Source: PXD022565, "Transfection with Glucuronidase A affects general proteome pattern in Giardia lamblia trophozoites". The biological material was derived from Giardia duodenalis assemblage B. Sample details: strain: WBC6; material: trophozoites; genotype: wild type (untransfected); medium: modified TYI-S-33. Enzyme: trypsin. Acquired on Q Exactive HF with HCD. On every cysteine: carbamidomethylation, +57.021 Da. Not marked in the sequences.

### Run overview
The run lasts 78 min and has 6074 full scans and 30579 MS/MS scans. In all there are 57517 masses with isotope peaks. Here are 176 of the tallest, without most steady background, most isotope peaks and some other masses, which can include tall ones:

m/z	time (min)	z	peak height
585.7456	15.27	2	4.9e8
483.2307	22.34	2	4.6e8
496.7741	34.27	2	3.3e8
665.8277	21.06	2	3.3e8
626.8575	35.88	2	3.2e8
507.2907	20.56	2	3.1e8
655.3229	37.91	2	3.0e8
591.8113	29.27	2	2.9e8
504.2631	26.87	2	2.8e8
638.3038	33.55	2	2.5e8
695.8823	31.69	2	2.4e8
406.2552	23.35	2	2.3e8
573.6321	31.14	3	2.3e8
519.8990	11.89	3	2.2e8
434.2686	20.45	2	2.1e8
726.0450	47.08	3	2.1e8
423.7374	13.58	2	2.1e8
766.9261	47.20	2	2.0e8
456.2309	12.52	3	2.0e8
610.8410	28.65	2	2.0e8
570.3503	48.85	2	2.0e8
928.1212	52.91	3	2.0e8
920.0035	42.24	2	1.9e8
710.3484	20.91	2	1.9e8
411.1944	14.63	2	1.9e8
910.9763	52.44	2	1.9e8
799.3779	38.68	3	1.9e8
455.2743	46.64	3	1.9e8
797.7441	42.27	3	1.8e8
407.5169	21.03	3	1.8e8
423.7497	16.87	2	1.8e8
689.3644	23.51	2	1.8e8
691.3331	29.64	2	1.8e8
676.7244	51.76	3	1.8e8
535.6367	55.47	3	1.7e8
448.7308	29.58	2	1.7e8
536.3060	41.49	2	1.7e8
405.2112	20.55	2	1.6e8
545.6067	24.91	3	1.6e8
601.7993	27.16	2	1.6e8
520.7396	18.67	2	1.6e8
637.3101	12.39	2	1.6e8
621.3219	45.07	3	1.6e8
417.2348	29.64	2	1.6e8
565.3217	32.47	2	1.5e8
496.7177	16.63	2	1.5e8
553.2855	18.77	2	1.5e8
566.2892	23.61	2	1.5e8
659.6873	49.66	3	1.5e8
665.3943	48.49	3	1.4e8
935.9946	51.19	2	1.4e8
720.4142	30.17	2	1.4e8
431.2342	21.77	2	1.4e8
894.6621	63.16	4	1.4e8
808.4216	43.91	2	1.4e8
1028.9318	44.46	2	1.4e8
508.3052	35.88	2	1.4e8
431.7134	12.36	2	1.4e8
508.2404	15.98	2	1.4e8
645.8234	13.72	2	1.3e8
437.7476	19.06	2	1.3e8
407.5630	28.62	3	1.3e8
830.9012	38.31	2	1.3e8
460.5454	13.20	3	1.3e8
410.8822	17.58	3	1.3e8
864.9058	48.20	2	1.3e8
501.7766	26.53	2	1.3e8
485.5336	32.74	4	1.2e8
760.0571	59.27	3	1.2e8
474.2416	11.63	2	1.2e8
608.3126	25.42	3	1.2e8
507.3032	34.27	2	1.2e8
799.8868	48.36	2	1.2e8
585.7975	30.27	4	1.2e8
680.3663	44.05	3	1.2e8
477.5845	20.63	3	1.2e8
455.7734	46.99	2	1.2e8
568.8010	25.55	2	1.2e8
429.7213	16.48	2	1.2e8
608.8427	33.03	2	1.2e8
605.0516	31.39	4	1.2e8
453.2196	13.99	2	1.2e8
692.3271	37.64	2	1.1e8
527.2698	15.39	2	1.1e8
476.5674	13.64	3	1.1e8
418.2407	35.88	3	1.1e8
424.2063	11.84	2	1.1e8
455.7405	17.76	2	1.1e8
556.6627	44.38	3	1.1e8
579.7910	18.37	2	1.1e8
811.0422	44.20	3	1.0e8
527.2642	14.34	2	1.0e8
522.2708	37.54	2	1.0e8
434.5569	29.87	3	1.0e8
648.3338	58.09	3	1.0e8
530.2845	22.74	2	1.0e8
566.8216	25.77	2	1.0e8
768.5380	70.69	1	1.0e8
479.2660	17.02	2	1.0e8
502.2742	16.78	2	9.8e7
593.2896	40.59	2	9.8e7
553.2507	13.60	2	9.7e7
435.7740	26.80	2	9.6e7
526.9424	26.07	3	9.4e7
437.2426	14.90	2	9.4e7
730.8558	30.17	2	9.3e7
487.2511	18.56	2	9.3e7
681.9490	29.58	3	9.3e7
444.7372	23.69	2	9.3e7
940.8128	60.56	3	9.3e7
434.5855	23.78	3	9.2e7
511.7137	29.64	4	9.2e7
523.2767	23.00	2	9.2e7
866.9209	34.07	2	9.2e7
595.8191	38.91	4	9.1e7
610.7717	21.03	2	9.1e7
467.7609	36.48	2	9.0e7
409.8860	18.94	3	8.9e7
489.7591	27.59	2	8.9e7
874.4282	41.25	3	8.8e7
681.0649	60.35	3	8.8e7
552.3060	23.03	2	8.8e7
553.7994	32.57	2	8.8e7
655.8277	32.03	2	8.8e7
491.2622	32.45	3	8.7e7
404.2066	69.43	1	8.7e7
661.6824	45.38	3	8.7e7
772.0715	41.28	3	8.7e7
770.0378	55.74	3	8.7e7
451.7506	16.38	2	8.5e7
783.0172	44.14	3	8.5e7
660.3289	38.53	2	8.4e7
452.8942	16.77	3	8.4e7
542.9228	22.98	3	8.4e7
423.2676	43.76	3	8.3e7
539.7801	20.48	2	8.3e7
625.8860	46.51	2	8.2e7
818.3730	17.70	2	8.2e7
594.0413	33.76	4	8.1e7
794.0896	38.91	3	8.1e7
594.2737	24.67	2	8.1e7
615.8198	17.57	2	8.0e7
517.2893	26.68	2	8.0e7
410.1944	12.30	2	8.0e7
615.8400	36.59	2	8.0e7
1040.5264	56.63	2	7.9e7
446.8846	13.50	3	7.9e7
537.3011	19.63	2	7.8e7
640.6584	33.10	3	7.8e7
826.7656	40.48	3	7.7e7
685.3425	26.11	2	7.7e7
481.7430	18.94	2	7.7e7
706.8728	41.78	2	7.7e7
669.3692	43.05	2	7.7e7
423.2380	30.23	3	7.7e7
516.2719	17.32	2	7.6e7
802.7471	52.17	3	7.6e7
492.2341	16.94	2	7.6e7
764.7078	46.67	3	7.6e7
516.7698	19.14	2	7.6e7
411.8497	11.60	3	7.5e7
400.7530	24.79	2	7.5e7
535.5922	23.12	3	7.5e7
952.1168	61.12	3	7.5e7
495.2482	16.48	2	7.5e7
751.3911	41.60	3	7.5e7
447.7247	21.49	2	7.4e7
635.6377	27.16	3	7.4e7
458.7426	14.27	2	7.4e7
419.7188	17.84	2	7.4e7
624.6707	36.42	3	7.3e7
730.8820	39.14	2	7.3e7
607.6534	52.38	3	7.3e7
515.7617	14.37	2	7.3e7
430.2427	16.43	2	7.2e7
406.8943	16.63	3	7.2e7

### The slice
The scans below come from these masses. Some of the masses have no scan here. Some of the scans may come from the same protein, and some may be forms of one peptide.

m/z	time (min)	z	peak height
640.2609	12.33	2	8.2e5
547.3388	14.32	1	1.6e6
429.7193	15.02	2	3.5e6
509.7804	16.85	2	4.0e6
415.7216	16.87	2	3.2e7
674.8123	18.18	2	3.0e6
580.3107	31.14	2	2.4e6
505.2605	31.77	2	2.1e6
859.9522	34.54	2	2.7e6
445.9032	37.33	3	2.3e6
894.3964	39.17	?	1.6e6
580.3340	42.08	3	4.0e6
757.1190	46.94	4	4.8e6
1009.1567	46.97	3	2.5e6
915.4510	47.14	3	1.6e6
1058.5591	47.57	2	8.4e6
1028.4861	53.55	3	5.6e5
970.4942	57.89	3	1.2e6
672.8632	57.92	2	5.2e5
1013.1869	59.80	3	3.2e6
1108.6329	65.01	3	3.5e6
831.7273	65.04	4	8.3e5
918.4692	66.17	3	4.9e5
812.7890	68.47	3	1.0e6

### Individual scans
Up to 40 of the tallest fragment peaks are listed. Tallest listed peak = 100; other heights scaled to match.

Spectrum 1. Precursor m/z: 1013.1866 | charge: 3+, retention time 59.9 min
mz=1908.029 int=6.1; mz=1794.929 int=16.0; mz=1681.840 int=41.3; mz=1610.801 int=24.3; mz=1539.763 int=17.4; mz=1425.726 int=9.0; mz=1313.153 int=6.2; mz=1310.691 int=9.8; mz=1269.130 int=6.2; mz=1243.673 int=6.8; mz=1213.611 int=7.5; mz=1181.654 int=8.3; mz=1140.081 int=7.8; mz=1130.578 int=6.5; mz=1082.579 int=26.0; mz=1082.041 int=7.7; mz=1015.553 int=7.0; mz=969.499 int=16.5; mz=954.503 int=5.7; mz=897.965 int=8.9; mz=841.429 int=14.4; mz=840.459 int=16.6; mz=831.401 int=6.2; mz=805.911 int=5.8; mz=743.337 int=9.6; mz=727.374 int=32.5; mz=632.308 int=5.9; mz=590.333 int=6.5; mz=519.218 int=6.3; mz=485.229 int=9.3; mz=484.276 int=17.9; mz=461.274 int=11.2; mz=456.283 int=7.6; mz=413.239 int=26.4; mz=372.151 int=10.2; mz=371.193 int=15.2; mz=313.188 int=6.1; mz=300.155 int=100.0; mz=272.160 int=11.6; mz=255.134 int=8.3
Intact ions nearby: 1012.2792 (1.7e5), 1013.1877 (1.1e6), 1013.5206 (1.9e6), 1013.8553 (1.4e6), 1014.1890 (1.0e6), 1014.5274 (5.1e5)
What each peak is: 461.274 is y4; 727.374 is y6; 840.459 is y7; 969.499 is y8; 1082.579 is y9; 1181.654 is y10; 1310.691 is y11; 1425.726 is y12; 1539.763 is y13; 1610.801 is y14; 805.911 is y14++; 1681.840 is y15; 841.429 is y15++; 1794.929 is y16; 897.965 is y16++; 954.503 is y17++; 1140.081 is y20++; 1213.611 is y21++; 1313.153 is y23++; 300.155 is b3; 413.239 is b4; 484.276 is b5; 1269.130 is y22-NH3++; 272.160 is a3; 456.283 is a5; 313.188 is int LAQ; 371.193 is int EQL; 372.151 is int NEQ; 519.218 is int QFNE
Likeliest peptide: DALLAQFNEQLIAANDEVLEIHESQVK
Assignment confidence: confident, 99%
Other contenders: -

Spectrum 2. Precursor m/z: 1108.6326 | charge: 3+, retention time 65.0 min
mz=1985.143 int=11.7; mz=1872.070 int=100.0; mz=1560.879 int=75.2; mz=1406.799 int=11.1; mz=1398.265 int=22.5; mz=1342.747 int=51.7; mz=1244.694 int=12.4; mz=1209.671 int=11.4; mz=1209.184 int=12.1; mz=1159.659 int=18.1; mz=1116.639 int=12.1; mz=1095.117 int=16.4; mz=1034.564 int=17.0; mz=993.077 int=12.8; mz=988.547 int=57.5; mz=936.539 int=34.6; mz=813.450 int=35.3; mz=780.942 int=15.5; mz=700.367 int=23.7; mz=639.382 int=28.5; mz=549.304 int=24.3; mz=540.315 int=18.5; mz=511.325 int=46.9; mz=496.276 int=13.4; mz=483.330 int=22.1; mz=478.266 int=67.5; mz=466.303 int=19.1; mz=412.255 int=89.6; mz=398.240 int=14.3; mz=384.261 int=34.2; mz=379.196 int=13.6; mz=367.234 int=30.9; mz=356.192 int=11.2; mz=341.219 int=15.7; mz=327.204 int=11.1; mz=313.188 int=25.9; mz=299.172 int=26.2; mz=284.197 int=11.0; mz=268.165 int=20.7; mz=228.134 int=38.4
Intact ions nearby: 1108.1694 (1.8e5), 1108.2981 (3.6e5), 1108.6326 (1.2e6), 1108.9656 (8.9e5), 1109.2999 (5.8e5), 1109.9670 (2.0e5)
What each peak is: 478.266 is y4; 549.304 is y5; 988.547 is y9; 1116.639 is y10; 1560.879 is y14; 780.942 is y14++; 1872.070 is y17; 936.539 is y17++; 1985.143 is y18; 993.077 is y18++; 1095.117 is y20++; 1159.659 is y21++; 1209.184 is y22++; 1244.694 is y23++; 1342.747 is y25++; 1406.799 is y26++; 284.197 is b3; 341.219 is b4; 412.255 is b5; 511.325 is b6; 639.382 is b7; 1398.265 is y26-NH3++; 384.261 is a5; 483.330 is a6; 228.134 is int VQ; 268.165 is int PVA; 299.172 is int AVQ; 327.204 is int VGAV; 356.192 is int GAVQ; 367.234 is int PVAV; 496.276 is int PVAVE
Likeliest peptide: ALVGAVQPVAVEGFLPTLPFSLKPQTIAPSFK via the M+1 peak
Assignment confidence: confident, 99%
Other contenders: -

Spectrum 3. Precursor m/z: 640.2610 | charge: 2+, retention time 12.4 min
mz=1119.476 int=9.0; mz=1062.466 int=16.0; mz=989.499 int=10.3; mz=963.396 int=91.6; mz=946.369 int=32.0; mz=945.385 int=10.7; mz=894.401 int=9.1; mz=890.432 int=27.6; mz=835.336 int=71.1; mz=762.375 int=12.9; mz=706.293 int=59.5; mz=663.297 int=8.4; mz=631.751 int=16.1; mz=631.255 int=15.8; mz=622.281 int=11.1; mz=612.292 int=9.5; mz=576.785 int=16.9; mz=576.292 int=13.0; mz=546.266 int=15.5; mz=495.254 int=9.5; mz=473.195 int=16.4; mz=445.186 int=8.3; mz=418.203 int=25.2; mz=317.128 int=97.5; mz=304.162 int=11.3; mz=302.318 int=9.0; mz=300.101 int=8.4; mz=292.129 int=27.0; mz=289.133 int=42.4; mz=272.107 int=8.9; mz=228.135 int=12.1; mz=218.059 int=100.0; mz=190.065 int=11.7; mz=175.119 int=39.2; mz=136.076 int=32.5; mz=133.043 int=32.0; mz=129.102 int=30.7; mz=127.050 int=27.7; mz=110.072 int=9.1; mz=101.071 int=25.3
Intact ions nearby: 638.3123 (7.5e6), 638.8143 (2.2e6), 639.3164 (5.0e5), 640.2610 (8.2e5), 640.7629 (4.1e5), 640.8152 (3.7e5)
What each peak is: 175.119 is y1; 304.162 is y2; 418.203 is y3; 546.266 is y4; 706.293 is y5; 835.336 is y6; 963.396 is y7; 1062.466 is y8; 1119.476 is y9; 218.059 is b2; 317.128 is b3; 445.186 is b4; 945.385 is y7-H2O; 946.369 is y7-NH3; 473.195 is y7-H2O++; 133.043 is a1; 190.065 is a2; 289.133 is a3; 631.255 is p-H2O++; 631.751 is p-NH3++; 228.135 is int VQ; 101.071 is imm. Q
Likeliest peptide: CGVQECQNER
Assignment confidence: confident, 99%
Other contenders: -
From: Serine/threonine-protein kinase pctaire-1 (QR46_3075, A0A132NTE1)

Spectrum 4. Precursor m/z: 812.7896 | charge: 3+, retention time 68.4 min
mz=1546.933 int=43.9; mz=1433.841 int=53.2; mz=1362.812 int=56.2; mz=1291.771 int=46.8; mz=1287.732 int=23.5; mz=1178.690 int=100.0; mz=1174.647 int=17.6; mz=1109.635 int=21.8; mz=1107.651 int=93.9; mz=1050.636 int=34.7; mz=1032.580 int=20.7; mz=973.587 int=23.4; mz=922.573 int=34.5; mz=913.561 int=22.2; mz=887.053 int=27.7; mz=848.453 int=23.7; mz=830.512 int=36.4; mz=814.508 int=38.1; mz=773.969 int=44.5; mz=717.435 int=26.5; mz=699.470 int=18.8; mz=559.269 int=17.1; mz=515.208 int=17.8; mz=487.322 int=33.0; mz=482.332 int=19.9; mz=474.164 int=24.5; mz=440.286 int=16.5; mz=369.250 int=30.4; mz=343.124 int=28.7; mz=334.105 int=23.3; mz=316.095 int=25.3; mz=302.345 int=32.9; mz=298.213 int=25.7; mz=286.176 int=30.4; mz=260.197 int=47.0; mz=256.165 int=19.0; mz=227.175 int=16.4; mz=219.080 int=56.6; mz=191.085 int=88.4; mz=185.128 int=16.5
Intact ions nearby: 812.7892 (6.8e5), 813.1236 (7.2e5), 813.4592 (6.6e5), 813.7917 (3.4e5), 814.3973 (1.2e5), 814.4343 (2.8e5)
What each peak is: 260.197 is y2; 487.322 is y4; 699.470 is y6; 814.508 is y7; 913.561 is y8; 1050.636 is y9; 1107.651 is y10; 1178.690 is y11; 1291.771 is y12; 1362.812 is y13; 1433.841 is y14; 717.435 is y14++; 1546.933 is y15; 773.969 is y15++; 830.512 is y16++; 887.053 is y17++; 922.573 is y18++; 1109.635 is y22++; 219.080 is b2; 334.105 is b3; 316.095 is b3-H2O; 474.164 is b5-H2O; 191.085 is a2; 185.128 is int AL; 227.175 is int LI; 256.165 is int LAA; 286.176 is int TAL; 298.213 is int ALI; 369.250 is int ILAA; 440.286 is int IVNI
Likeliest peptide: MSDGTTALILAAIAGHVDIVNILK
Assignment confidence: confident, 99%
Other contenders: -
From: non-specific serine/threonine protein kinase (QR46_4095, A0A132NPN0)

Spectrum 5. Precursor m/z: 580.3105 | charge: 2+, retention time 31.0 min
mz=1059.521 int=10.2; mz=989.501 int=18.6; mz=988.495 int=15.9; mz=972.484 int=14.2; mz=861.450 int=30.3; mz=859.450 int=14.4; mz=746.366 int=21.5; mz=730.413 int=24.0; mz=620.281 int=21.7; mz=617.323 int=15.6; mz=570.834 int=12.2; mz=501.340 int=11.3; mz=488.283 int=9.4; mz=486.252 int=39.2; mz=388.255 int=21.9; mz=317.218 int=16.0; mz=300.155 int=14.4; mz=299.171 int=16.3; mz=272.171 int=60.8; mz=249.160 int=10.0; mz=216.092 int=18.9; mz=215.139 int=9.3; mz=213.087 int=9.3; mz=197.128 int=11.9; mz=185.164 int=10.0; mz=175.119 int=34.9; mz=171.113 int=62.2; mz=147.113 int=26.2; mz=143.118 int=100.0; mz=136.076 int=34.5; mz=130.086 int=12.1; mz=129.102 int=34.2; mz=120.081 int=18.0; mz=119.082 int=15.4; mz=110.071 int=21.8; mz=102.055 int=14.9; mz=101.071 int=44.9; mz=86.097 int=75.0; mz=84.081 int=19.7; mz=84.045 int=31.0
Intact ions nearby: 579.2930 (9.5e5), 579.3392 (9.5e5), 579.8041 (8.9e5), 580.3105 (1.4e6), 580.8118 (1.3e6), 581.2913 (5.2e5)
What each peak is: 147.113 is y1; 317.218 is y3; 388.255 is y4; 501.340 is y5; 730.413 is y7; 861.450 is y8; 989.501 is y9; 171.113 is b2; 299.171 is b3; 129.102 is y1-H2O; 130.086 is y1-NH3; 972.484 is y9-NH3; 486.252 is y9-H2O++; 143.118 is a2; 84.045 is imm. Q-NH3; 84.081 is imm. K-NH3; 86.097 is imm. L/I; 101.071 is imm. Q
Likeliest peptide: AVQMNDIAGIK
Assignment confidence: confident, 99%
Other contenders: -
From: non-specific serine/threonine protein kinase (QR46_4095, A0A132NPN0)
Likely interfering peptide: VAELEEELAR [z=2] - 175.119 is y1; 300.155 is b3; 488.283 is y4; 617.323 is y5; 746.366 is y6; 859.450 is y7; 988.495 is y8

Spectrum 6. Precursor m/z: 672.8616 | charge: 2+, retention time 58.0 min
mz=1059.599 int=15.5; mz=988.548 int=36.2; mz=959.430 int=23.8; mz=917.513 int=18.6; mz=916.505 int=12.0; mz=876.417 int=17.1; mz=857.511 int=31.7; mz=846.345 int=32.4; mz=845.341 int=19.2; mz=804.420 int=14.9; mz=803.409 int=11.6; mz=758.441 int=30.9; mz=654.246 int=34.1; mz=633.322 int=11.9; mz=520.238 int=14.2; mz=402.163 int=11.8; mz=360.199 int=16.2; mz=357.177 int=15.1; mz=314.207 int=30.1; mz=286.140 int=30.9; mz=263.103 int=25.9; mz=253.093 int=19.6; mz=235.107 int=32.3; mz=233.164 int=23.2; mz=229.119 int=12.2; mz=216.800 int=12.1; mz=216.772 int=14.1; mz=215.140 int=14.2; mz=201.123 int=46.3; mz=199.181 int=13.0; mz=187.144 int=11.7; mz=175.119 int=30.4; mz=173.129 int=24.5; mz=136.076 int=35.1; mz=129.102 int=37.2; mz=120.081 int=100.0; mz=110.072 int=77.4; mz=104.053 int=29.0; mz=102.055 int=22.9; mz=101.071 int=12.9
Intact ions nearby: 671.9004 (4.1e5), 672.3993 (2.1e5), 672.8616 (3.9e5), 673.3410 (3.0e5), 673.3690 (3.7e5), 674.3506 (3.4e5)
What each peak is: 175.119 is y1; 758.441 is y6; 857.511 is y7; 988.548 is y8; 286.140 is b3; 357.177 is b4; 102.055 is imm. E; 104.053 is imm. M
Likeliest peptide: GDLAMVELLLDR
Assignment confidence: fairly confident, 90%
Other contenders: -

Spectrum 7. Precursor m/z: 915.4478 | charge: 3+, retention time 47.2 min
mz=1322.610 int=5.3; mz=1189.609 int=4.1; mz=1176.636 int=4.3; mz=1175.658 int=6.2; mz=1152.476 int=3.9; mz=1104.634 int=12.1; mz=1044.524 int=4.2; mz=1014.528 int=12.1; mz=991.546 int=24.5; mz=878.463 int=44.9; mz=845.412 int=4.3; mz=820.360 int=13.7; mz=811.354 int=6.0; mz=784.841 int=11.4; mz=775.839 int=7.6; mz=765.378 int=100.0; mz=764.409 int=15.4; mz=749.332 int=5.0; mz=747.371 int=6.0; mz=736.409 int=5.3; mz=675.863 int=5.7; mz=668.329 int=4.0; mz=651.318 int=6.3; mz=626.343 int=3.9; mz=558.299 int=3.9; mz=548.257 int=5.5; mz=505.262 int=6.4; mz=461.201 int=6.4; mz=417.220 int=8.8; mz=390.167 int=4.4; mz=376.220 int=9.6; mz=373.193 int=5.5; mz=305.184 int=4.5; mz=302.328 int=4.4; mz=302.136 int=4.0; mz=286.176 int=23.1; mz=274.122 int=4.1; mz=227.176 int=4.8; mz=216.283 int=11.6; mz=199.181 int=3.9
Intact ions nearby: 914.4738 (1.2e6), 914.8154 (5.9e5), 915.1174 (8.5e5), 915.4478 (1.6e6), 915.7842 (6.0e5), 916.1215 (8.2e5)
What each peak is: 305.184 is y3; 376.220 is y4; 505.262 is y5; 668.329 is y6; 765.378 is y7; 878.463 is y8; 991.546 is y9; 1104.634 is y10; 1175.658 is y11; 286.176 is b3; 417.220 is b4; 548.257 is b5; 749.332 is b14++; 784.841 is b15++; 820.360 is b16++; 747.371 is y7-H2O; 775.839 is b15-H2O++; 811.354 is b16-H2O++; 199.181 is int LL-CO; 227.176 is int LL; 302.136 is int TEA; 390.167 is int PYE; 461.201 is int PYEA
Likeliest peptide: TALMMCSDTGKTEAAALLIPYEAGTK via the M+1 peak
Assignment confidence: confident, 99%
Other contenders: -
From: non-specific serine/threonine protein kinase (QR46_4095, A0A132NPN0)

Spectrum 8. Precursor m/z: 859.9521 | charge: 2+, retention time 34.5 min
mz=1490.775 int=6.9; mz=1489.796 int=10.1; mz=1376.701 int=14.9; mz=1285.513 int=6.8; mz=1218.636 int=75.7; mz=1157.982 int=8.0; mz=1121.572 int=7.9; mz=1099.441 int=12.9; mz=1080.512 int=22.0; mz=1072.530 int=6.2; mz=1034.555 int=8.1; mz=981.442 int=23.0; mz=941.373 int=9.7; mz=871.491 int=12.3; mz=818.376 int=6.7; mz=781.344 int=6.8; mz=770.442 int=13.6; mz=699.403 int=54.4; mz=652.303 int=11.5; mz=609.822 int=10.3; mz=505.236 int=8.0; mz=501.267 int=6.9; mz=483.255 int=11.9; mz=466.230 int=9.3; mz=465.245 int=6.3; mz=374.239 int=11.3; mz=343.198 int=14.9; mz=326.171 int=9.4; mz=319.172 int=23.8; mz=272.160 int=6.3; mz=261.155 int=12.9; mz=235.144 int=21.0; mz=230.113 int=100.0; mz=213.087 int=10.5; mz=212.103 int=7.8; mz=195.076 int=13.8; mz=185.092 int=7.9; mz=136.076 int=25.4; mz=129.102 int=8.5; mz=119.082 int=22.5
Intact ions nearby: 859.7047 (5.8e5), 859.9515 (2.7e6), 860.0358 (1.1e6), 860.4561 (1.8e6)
What each peak is: 261.155 is y2; 374.239 is y3; 699.403 is y6; 770.442 is y7; 871.491 is y8; 1034.555 is y9; 1121.572 is y10; 1218.636 is y11; 609.822 is y11++; 1376.701 is y13; 1489.796 is y14; 230.113 is b2; 343.198 is b3; 501.267 is b5; 129.102 is y1-H2O; 212.103 is b2-H2O; 213.087 is b2-NH3; 326.171 is b3-NH3; 483.255 is b5-H2O; 185.092 is int PS; 272.160 is int LGT; 136.076 is imm. Y
Likeliest peptide: TQLGTPSYTAPEVLNK
Assignment confidence: confident, 99%
Other contenders: -
From: non-specific serine/threonine protein kinase (QR46_4095, A0A132NPN0)
Likely interfering peptide: YVGNFRDEVPDGEGTCEFADGSR [z=3] - 319.172 is y3; 505.236 is y5; 652.303 is y6; 781.344 is y7; 941.373 is y8; 981.442 is b8; 1080.512 is b9; 1099.441 is y10; 1285.513 is y12

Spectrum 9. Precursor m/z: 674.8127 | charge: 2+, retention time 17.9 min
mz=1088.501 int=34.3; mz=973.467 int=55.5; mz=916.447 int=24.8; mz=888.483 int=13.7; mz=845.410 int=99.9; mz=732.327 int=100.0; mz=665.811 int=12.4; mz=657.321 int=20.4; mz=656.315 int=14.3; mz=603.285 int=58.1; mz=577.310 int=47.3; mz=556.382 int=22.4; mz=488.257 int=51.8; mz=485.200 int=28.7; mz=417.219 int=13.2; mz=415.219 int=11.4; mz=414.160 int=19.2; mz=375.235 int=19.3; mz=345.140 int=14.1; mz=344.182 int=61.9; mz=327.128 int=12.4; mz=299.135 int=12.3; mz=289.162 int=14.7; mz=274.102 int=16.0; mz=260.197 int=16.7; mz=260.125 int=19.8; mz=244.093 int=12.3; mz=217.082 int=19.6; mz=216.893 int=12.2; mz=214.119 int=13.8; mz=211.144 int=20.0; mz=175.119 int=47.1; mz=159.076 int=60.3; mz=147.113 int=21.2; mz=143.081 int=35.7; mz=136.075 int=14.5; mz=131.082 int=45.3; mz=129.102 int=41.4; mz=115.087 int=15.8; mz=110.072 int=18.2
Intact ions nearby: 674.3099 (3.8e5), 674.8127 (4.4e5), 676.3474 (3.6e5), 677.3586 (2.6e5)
What each peak is: nothing assigned
Likeliest peptide: not identified

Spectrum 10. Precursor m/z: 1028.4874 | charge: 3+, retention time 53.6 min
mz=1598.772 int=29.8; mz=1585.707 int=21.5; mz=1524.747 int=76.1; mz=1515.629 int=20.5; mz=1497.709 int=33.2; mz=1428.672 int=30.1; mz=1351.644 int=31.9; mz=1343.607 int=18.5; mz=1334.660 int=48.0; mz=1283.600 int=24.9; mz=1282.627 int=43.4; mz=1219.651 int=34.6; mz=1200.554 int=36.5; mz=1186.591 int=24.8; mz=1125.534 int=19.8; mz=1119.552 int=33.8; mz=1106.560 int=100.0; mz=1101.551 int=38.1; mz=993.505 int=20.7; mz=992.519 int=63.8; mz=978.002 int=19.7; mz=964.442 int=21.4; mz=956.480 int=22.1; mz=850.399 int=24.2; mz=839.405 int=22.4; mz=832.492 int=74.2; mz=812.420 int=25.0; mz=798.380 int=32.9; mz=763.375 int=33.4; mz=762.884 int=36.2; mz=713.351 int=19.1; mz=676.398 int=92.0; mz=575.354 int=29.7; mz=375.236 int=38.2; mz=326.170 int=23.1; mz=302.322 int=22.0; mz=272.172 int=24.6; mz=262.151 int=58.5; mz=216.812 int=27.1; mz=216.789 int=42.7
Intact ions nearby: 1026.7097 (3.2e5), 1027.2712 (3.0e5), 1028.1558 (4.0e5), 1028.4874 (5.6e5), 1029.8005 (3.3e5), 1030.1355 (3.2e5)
What each peak is: 262.151 is y2; 375.236 is y3; 575.354 is y5; 676.398 is y6; 832.492 is y8; 992.519 is y9; 1106.560 is y10; 1219.651 is y11; 1334.660 is y12; 1497.709 is y13; 713.351 is b6; 812.420 is b7; 956.480 is b9; 1119.552 is b10; 1282.627 is b11; 1585.707 is b14; 1101.551 is b10-H2O; 1351.644 is b12-H2O
Likeliest peptide: LLFSHDVGSYYSSEYDLNCGVTSLLSR via the M+1 peak
Assignment confidence: confident, 99%
Other contenders: -
From: Serine/threonine-protein kinase pctaire-1 (QR46_3075, A0A132NTE1)

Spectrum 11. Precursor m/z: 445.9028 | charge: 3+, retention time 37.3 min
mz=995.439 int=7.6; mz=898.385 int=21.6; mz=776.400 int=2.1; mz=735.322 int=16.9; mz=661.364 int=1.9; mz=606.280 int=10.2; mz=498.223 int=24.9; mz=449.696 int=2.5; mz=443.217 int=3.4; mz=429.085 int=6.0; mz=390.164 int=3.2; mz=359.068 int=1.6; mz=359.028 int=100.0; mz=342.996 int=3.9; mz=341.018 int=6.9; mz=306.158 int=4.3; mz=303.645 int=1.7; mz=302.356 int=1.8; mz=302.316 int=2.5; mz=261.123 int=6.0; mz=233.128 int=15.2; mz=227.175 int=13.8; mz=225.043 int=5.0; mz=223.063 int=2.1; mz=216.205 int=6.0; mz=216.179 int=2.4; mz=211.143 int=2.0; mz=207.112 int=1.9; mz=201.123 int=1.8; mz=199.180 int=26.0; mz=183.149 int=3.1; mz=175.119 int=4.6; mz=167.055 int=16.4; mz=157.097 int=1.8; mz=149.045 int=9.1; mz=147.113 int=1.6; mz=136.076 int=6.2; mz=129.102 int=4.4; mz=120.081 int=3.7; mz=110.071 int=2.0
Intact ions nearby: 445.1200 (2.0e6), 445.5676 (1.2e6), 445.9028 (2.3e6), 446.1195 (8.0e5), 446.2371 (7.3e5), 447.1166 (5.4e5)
What each peak is: 175.119 is y1; 306.158 is y2; 443.217 is y3; 606.280 is y4; 303.645 is y4++; 735.322 is y5; 898.385 is y6; 449.696 is y6++; 995.439 is y7; 498.223 is y7++; 227.175 is b2; 199.180 is a2; 183.149 is int LP-CO; 211.143 is int LP; 233.128 is int PY-CO; 261.123 is int PY; 390.164 is int PYE; 110.071 is imm. H; 136.076 is imm. Y
Likeliest peptide: ILLPYEYHMR via the M+1 peak
Assignment confidence: confident, 99%
Other contenders: -
From: non-specific serine/threonine protein kinase (QR46_4095, A0A132NPN0)

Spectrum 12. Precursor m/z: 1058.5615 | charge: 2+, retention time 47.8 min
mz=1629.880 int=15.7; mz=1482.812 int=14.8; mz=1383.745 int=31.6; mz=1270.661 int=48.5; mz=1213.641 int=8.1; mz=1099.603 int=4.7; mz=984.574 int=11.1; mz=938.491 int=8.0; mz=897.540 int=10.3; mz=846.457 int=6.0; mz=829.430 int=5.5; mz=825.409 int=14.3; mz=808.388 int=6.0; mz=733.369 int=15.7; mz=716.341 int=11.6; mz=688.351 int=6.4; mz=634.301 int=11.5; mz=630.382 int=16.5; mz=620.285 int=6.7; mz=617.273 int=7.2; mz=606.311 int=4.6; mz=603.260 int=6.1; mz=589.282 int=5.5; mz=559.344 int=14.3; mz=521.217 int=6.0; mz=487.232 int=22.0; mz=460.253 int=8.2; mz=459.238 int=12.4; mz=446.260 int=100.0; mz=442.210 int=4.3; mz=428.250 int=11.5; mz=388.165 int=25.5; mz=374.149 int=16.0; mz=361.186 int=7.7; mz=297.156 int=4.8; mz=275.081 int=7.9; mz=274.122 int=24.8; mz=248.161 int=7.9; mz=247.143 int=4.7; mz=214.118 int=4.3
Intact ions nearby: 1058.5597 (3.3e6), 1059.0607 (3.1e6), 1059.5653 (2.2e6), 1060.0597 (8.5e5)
What each peak is: 248.161 is y2; 446.260 is y4; 559.344 is y5; 630.382 is y6; 897.540 is y9; 984.574 is y10; 1099.603 is y11; 1213.641 is y12; 1270.661 is y13; 1383.745 is y14; 1482.812 is y15; 1629.880 is y16; 274.122 is b2; 388.165 is b3; 487.232 is b4; 634.301 is b5; 733.369 is b6; 846.457 is b7; 428.250 is y4-H2O; 617.273 is b5-NH3; 716.341 is b6-NH3; 829.430 is b7-NH3; 459.238 is a4; 214.118 is int NV; 247.143 is int VF; 275.081 is int CN; 361.186 is int NVF; 374.149 is int CNV; 460.253 is int NVFV; 521.217 is int CNVF
Likeliest peptide: LCNVFVIGNDSPAVAIPTTK
Assignment confidence: confident, 99%
Other contenders: -

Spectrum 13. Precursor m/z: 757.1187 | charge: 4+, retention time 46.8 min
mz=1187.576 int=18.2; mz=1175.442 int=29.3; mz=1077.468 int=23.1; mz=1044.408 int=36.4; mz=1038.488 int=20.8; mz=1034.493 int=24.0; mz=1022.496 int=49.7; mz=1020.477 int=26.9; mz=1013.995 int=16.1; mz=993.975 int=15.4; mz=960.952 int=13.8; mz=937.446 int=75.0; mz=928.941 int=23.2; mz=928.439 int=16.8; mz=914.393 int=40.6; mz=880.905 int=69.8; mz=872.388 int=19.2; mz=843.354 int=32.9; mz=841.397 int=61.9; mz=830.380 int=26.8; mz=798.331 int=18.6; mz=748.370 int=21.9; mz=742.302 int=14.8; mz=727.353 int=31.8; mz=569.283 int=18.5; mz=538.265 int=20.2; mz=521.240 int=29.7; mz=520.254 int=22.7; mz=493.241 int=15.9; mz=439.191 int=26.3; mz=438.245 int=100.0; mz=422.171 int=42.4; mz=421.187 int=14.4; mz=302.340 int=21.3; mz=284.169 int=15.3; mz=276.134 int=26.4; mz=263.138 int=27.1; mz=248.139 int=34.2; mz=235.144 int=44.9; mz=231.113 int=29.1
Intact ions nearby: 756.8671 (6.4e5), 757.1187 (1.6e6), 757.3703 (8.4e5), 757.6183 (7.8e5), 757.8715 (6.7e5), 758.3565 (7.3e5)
What each peak is: 284.169 is y2; 438.245 is y4; 569.283 is y5; 727.353 is y7; 841.397 is y8; 830.380 is y15++; 880.905 is y16++; 937.446 is y17++; 1022.496 is y19++; 276.134 is b2; 538.265 is b4; 1038.488 is b9; 872.388 is y16-NH3++; 928.439 is y17-H2O++; 421.187 is b3-H2O; 422.171 is b3-NH3; 520.254 is b4-H2O; 521.240 is b4-NH3; 748.370 is b6-H2O; 1020.477 is b9-H2O; 960.952 is b17-NH3++; 1034.493 is b18-NH3++; 248.139 is a2; 235.144 is int YV-CO; 263.138 is int YV; 928.941 is y17-H2O++ isotope
Likeliest peptide: QFYVIDSQGLLTADRDDFVNGTMPGHK via the M+1 peak
Assignment confidence: confident, 99%
Other contenders: -

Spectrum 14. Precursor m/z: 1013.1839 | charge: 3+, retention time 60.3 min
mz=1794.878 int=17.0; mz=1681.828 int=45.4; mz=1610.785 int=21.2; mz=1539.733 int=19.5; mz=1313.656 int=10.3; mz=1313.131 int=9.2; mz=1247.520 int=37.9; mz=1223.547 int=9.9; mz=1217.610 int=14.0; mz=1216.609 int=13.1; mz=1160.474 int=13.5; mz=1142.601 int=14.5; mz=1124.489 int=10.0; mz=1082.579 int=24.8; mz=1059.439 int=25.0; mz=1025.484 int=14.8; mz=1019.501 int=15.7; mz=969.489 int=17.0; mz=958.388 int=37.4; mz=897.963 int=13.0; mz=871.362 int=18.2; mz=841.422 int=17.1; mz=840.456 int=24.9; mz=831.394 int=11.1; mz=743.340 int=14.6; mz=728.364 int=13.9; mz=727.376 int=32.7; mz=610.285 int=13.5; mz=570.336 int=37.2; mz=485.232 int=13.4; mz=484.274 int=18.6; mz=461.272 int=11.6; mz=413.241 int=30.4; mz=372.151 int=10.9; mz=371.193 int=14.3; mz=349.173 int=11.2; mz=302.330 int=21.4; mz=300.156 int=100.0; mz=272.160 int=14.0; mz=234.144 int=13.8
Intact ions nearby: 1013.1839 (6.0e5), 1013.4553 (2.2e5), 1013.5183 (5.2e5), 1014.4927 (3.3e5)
Same precursor as scan 1 and at about the same time. Recurring here: that scan's y6, y7, y8, y9, y14, y15, y15++ and y16++.
What each peak is: 461.272 is y4; 727.376 is y6; 840.456 is y7; 969.489 is y8; 1082.579 is y9; 1610.785 is y14; 1681.828 is y15; 841.422 is y15++; 897.963 is y16++; 300.156 is b3; 413.241 is b4; 484.274 is b5; 272.160 is a3; 371.193 is int EQL; 372.151 is int NEQ; 485.232 is int NEQL
Likeliest peptide: DALLAQFNEQLIAANDEVLEIHESQVK
Assignment confidence: fairly confident, 90%
Other contenders: -

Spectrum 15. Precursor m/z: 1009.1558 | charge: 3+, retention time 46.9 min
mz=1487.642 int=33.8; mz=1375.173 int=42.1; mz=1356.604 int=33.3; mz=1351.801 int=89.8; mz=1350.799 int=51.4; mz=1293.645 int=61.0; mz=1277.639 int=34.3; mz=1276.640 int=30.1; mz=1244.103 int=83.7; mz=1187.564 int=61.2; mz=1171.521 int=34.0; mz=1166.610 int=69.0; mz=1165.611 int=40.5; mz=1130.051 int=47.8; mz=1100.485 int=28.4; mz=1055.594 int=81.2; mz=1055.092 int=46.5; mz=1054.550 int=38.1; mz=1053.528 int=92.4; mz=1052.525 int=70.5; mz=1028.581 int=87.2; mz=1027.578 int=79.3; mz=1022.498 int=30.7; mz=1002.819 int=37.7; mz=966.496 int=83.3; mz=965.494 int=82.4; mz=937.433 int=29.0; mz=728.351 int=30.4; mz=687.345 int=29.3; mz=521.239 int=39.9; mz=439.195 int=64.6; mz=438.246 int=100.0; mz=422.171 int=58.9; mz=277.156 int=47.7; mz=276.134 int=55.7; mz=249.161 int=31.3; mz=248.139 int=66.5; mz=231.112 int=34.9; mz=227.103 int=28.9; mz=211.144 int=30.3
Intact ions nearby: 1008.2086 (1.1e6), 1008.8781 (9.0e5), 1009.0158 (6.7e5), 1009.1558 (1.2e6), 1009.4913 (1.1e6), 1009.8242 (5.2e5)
What each peak is: 438.246 is y4; 937.433 is y17++; 1022.498 is y19++; 1130.051 is y21++; 1187.564 is y22++; 1244.103 is y23++; 1293.645 is y24++; 1375.173 is y25++; 276.134 is b2; 439.195 is b3; 728.351 is y13-H2O++; 422.171 is b3-NH3; 521.239 is b4-NH3; 248.139 is a2; 1002.819 is p-H2O+++
Likeliest peptide: QFYVIDSQGLLTADRDDFVNGTMPGHK via the M+1 peak
Assignment confidence: fairly confident, 90%
Other contenders: -

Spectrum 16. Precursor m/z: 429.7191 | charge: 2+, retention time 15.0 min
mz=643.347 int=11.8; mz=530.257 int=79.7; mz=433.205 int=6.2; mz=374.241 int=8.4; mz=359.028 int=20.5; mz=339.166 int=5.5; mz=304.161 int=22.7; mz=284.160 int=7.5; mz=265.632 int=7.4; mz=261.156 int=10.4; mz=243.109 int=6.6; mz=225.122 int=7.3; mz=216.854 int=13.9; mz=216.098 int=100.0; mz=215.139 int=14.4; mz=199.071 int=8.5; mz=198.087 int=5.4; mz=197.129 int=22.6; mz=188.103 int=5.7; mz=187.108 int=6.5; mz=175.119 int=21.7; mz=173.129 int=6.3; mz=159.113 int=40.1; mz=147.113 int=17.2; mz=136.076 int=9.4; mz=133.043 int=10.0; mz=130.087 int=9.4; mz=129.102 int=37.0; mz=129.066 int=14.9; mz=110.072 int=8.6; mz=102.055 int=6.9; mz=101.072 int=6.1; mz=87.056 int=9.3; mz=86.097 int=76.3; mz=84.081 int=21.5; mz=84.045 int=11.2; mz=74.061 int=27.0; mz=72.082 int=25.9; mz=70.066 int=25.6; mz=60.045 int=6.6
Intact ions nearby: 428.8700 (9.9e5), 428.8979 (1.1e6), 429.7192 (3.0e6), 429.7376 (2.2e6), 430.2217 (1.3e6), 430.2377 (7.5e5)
What each peak is: 175.119 is y1; 304.161 is y2; 433.205 is y3; 530.257 is y4; 265.632 is y4++; 643.347 is y5; 216.098 is b2; 198.087 is b2-H2O; 199.071 is b2-NH3; 74.061 is a1; 188.103 is a2; 70.066 is imm. P; 84.045 is imm. E-H2O; 86.097 is imm. L/I; 87.056 is imm. N; 102.055 is imm. E
Likeliest peptide: TNIPEER
Assignment confidence: confident, 99%
Other contenders: -
From: non-specific serine/threonine protein kinase (QR46_4095, A0A132NPN0)

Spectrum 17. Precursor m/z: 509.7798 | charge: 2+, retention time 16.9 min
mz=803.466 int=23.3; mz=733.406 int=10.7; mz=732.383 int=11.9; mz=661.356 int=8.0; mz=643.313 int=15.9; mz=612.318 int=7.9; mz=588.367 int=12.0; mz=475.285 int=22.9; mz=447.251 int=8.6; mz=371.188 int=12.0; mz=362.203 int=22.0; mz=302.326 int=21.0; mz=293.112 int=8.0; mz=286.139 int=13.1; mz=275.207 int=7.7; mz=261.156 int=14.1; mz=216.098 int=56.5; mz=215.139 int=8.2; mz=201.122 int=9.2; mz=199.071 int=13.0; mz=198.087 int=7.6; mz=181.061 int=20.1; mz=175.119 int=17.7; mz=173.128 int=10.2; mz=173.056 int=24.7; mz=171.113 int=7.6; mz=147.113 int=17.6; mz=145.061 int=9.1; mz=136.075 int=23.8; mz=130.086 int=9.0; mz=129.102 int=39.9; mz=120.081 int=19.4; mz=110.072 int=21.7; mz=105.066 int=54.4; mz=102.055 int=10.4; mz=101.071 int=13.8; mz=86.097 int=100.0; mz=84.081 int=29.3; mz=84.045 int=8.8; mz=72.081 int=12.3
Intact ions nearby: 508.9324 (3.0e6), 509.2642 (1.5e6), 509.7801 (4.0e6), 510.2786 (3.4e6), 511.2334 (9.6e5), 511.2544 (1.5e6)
What each peak is: 147.113 is y1; 261.156 is y2; 362.203 is y3; 475.285 is y4; 588.367 is y5; 803.466 is y7; 216.098 is b2; 129.102 is y1-H2O; 130.086 is y1-NH3; 198.087 is b2-H2O; 199.071 is b2-NH3; 84.045 is imm. Q-NH3; 84.081 is imm. K-NH3; 86.097 is imm. L/I; 101.071 is imm. Q
Likeliest peptide: SQNTILTNK
Assignment confidence: confident, 99%
Other contenders: -
From: non-specific serine/threonine protein kinase (QR46_4095, A0A132NPN0)

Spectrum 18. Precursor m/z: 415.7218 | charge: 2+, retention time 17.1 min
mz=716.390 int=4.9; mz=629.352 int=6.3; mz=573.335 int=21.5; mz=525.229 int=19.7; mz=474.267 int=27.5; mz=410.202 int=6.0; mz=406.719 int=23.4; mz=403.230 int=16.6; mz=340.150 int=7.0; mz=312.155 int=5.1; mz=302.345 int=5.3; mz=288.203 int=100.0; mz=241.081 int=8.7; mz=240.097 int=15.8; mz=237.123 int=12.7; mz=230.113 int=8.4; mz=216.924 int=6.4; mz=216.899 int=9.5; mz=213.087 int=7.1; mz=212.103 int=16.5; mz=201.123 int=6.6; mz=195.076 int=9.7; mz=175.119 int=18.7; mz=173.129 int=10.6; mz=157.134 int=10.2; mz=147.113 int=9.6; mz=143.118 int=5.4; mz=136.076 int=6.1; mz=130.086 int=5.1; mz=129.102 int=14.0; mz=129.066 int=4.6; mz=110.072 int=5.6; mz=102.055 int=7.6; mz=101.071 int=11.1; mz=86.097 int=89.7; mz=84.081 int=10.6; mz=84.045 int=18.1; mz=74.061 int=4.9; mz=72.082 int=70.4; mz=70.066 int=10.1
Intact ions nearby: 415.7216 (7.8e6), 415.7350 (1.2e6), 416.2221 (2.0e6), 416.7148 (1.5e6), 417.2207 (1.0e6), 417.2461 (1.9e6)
What each peak is: 175.119 is y1; 288.203 is y2; 403.230 is y3; 474.267 is y4; 573.335 is y5; 240.097 is b2-H2O; 241.081 is b2-NH3; 340.150 is b3-NH3; 410.202 is b4-H2O; 525.229 is b5-H2O; 101.071 is a1; 230.113 is a2; 406.719 is p-H2O++; 72.082 is imm. V; 84.045 is imm. E-H2O; 86.097 is imm. L/I; 102.055 is imm. E
Likeliest peptide: QEVADLR
Assignment confidence: confident, 99%
Other contenders: -

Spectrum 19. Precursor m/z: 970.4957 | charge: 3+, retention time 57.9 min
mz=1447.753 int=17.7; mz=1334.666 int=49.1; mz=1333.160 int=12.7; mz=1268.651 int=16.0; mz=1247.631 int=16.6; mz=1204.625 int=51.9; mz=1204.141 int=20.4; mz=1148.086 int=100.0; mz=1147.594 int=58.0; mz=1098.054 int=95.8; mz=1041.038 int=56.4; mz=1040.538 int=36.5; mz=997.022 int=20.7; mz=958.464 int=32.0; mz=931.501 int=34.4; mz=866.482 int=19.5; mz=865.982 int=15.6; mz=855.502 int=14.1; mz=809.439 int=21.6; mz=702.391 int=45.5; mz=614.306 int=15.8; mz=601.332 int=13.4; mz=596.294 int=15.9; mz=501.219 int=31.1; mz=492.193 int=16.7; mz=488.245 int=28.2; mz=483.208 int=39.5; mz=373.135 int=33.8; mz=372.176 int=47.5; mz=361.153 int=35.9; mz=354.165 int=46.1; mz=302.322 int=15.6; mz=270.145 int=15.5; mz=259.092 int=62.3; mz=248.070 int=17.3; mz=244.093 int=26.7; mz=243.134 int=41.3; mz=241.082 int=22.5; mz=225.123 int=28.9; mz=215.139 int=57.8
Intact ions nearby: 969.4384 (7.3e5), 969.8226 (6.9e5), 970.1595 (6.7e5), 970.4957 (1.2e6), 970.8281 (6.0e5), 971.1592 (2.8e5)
What each peak is: 855.502 is y8; 702.391 is y12++; 809.439 is y14++; 865.982 is y15++; 931.501 is y16++; 997.022 is y17++; 1040.538 is y18++; 1098.054 is y19++; 1147.594 is y20++; 1204.141 is y21++; 1268.651 is y22++; 1333.160 is y23++; 243.134 is b2; 372.176 is b3; 501.219 is b4; 614.306 is b5; 225.123 is b2-H2O; 354.165 is b3-H2O; 483.208 is b4-H2O; 596.294 is b5-H2O; 215.139 is a2; 241.082 is int EE-H2O; 259.092 is int EE; 866.482 is y15++ isotope; 1041.038 is y18++ isotope; 1148.086 is y20++ isotope
Likeliest peptide: ELEELVDSMMIVDYTQRPSAAQLIR via the M+2 peak
Assignment confidence: confident, 99%
Other contenders: -
From: non-specific serine/threonine protein kinase (QR46_4095, A0A132NPN0)

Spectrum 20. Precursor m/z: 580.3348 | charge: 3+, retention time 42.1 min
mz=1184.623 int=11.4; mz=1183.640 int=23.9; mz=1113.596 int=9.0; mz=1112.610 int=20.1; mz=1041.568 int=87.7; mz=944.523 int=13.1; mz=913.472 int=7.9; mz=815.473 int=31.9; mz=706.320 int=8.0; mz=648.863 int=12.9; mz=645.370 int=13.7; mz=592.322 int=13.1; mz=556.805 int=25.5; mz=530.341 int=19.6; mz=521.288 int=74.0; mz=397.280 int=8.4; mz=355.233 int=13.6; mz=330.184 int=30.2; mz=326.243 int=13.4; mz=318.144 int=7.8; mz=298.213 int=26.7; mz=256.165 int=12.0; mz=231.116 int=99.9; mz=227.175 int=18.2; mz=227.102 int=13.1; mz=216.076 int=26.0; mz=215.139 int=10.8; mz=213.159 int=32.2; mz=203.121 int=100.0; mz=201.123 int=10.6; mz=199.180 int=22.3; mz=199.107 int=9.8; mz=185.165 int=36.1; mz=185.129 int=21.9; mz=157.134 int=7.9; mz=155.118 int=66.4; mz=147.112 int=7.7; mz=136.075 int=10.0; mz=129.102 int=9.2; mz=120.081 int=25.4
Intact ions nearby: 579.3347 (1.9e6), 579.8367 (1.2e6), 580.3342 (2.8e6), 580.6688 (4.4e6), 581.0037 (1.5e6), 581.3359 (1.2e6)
What each peak is: 147.112 is y1; 530.341 is y4; 645.370 is y5; 815.473 is y7; 944.523 is y8; 1041.568 is y9; 521.288 is y9++; 1112.610 is y10; 556.805 is y10++; 1183.640 is y11; 592.322 is y11++; 648.863 is y12++; 231.116 is b2; 330.184 is b3; 129.102 is y1-H2O; 203.121 is a2; 157.134 is int IA-CO; 185.129 is int IA; 185.165 is int VI-CO; 199.107 is int PE-CO; 199.180 is int II-CO; 213.159 is int VI; 227.102 is int PE; 227.175 is int II; 256.165 is int IAA; 298.213 is int IIA; 326.243 is int VII; 397.280 is int VIIA
Likeliest peptide: VMVIIAAPEGIDNLRK
Assignment confidence: confident, 99%
Other contenders: -

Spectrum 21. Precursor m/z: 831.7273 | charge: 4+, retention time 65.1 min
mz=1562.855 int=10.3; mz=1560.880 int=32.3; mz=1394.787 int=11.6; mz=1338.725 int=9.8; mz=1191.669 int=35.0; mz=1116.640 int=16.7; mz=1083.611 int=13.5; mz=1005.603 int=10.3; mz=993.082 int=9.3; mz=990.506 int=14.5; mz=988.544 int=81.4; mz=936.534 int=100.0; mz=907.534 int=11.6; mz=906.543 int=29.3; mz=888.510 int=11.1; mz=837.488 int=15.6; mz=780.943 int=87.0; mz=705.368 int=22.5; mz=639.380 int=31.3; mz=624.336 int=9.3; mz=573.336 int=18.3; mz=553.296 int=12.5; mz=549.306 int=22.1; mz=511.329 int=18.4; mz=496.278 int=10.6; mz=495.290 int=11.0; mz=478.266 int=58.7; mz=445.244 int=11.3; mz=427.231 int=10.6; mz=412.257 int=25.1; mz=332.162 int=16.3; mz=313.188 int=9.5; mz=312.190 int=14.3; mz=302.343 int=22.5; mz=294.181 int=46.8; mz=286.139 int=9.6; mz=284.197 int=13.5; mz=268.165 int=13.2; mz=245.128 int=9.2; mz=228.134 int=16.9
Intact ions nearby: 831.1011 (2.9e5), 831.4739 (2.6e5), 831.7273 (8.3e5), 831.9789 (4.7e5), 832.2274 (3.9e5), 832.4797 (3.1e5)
What each peak is: 294.181 is y2; 478.266 is y4; 549.306 is y5; 988.544 is y9; 1116.640 is y10; 1560.880 is y14; 780.943 is y14++; 837.488 is y15++; 936.534 is y17++; 993.082 is y18++; 284.197 is b3; 412.257 is b5; 511.329 is b6; 639.380 is b7; 906.543 is b10; 1005.603 is b11; 1191.669 is b13; 1338.725 is b14; 228.134 is int VQ; 245.128 is int PF; 268.165 is int PVA; 286.139 is int VEG; 312.190 is int LPT; 332.162 is int PFS; 445.244 is int LPFS; 496.278 is int PVAVE; 553.296 is int PVAVEG; 573.336 is int PFSLK
Likeliest peptide: ALVGAVQPVAVEGFLPTLPFSLKPQTIAPSFK via the M+1 peak
Assignment confidence: confident, 99%
Other contenders: -

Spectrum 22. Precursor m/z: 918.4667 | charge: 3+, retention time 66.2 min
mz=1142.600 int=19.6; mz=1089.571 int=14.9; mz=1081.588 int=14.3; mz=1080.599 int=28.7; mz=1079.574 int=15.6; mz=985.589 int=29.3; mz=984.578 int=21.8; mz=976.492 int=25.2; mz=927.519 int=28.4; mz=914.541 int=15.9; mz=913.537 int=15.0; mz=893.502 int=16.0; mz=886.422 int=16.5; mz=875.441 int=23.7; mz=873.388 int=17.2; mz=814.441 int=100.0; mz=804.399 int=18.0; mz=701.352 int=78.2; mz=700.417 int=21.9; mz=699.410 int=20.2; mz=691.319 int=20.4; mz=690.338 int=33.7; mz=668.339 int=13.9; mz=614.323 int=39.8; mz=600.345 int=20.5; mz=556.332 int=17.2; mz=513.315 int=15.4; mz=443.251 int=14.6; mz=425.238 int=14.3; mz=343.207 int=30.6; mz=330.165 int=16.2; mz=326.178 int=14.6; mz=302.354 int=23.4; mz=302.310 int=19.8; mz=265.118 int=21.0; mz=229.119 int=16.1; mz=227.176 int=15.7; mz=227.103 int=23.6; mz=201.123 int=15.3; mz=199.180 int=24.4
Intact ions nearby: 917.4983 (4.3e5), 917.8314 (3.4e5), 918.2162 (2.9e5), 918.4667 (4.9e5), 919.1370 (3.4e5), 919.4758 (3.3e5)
What each peak is: 614.323 is y5; 701.352 is y6; 814.441 is y7; 927.519 is y8; 1142.600 is y10; 229.119 is b2; 330.165 is b3; 443.251 is b4; 556.332 is b5; 425.238 is b4-H2O; 201.123 is a2
Likeliest peptide: VETLIGCVQSVM[Oxidation]EFSQIISPDVQR via the M+2 peak
Assignment confidence: fairly confident, 90%
Other contenders: -

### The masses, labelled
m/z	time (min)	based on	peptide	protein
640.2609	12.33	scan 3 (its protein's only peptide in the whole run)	CGVQECQNER	Serine/threonine-protein kinase pctaire-1 (A0A132NTE1) (rests on one peptide)
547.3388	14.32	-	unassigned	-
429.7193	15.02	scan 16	TNIPEER	non-specific serine/threonine protein kinase (A0A132NPN0)
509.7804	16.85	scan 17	SQNTILTNK	non-specific serine/threonine protein kinase (A0A132NPN0)
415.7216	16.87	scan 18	QEVADLR	-
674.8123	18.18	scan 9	unassigned	-
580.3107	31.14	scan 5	AVQMNDIAGIK	non-specific serine/threonine protein kinase (A0A132NPN0)
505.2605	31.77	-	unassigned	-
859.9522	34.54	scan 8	TQLGTPSYTAPEVLNK	non-specific serine/threonine protein kinase (A0A132NPN0)
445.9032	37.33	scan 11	ILLPYEYHMR via the M+1 peak	non-specific serine/threonine protein kinase (A0A132NPN0)
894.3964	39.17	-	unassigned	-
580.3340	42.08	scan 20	VMVIIAAPEGIDNLRK	-
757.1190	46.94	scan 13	QFYVIDSQGLLTADRDDFVNGTMPGHK via the M+1 peak	-
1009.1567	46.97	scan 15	QFYVIDSQGLLTADRDDFVNGTMPGHK via the M+1 peak	-
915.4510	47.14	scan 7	TALMMCSDTGKTEAAALLIPYEAGTK via the M+1 peak	non-specific serine/threonine protein kinase (A0A132NPN0)
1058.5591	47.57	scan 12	LCNVFVIGNDSPAVAIPTTK	-
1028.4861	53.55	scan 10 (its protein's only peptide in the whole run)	LLFSHDVGSYYSSEYDLNCGVTSLLSR via the M+1 peak	Serine/threonine-protein kinase pctaire-1 (A0A132NTE1) (rests on one peptide)
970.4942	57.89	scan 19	ELEELVDSMMIVDYTQRPSAAQLIR via the M+2 peak	non-specific serine/threonine protein kinase (A0A132NPN0)
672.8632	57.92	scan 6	GDLAMVELLLDR	-
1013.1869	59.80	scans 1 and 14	DALLAQFNEQLIAANDEVLEIHESQVK	-
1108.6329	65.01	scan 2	ALVGAVQPVAVEGFLPTLPFSLKPQTIAPSFK via the M+1 peak	-
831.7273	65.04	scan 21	ALVGAVQPVAVEGFLPTLPFSLKPQTIAPSFK via the M+1 peak	-
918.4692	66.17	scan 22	VETLIGCVQSVM[Oxidation]EFSQIISPDVQR via the M+2 peak	-
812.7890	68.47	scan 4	MSDGTTALILAAIAGHVDIVNILK	non-specific serine/threonine protein kinase (A0A132NPN0)

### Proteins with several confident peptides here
- Scans 3 and 10: 2 peptides of Serine/threonine-protein kinase pctaire-1 (QR46_3075, A0A132NTE1). These scans cover residues 260-269 and 1339-1365 of its 1898 residues.
- Scans 4, 5, 7, 8, 11, 16, 17 and 19: 8 peptides of non-specific serine/threonine protein kinase (QR46_4095, A0A132NPN0). These scans cover residues 108-114, 180-195, 249-273, 384-392, 421-431, 447-496 and 556-565 of its 597 residues.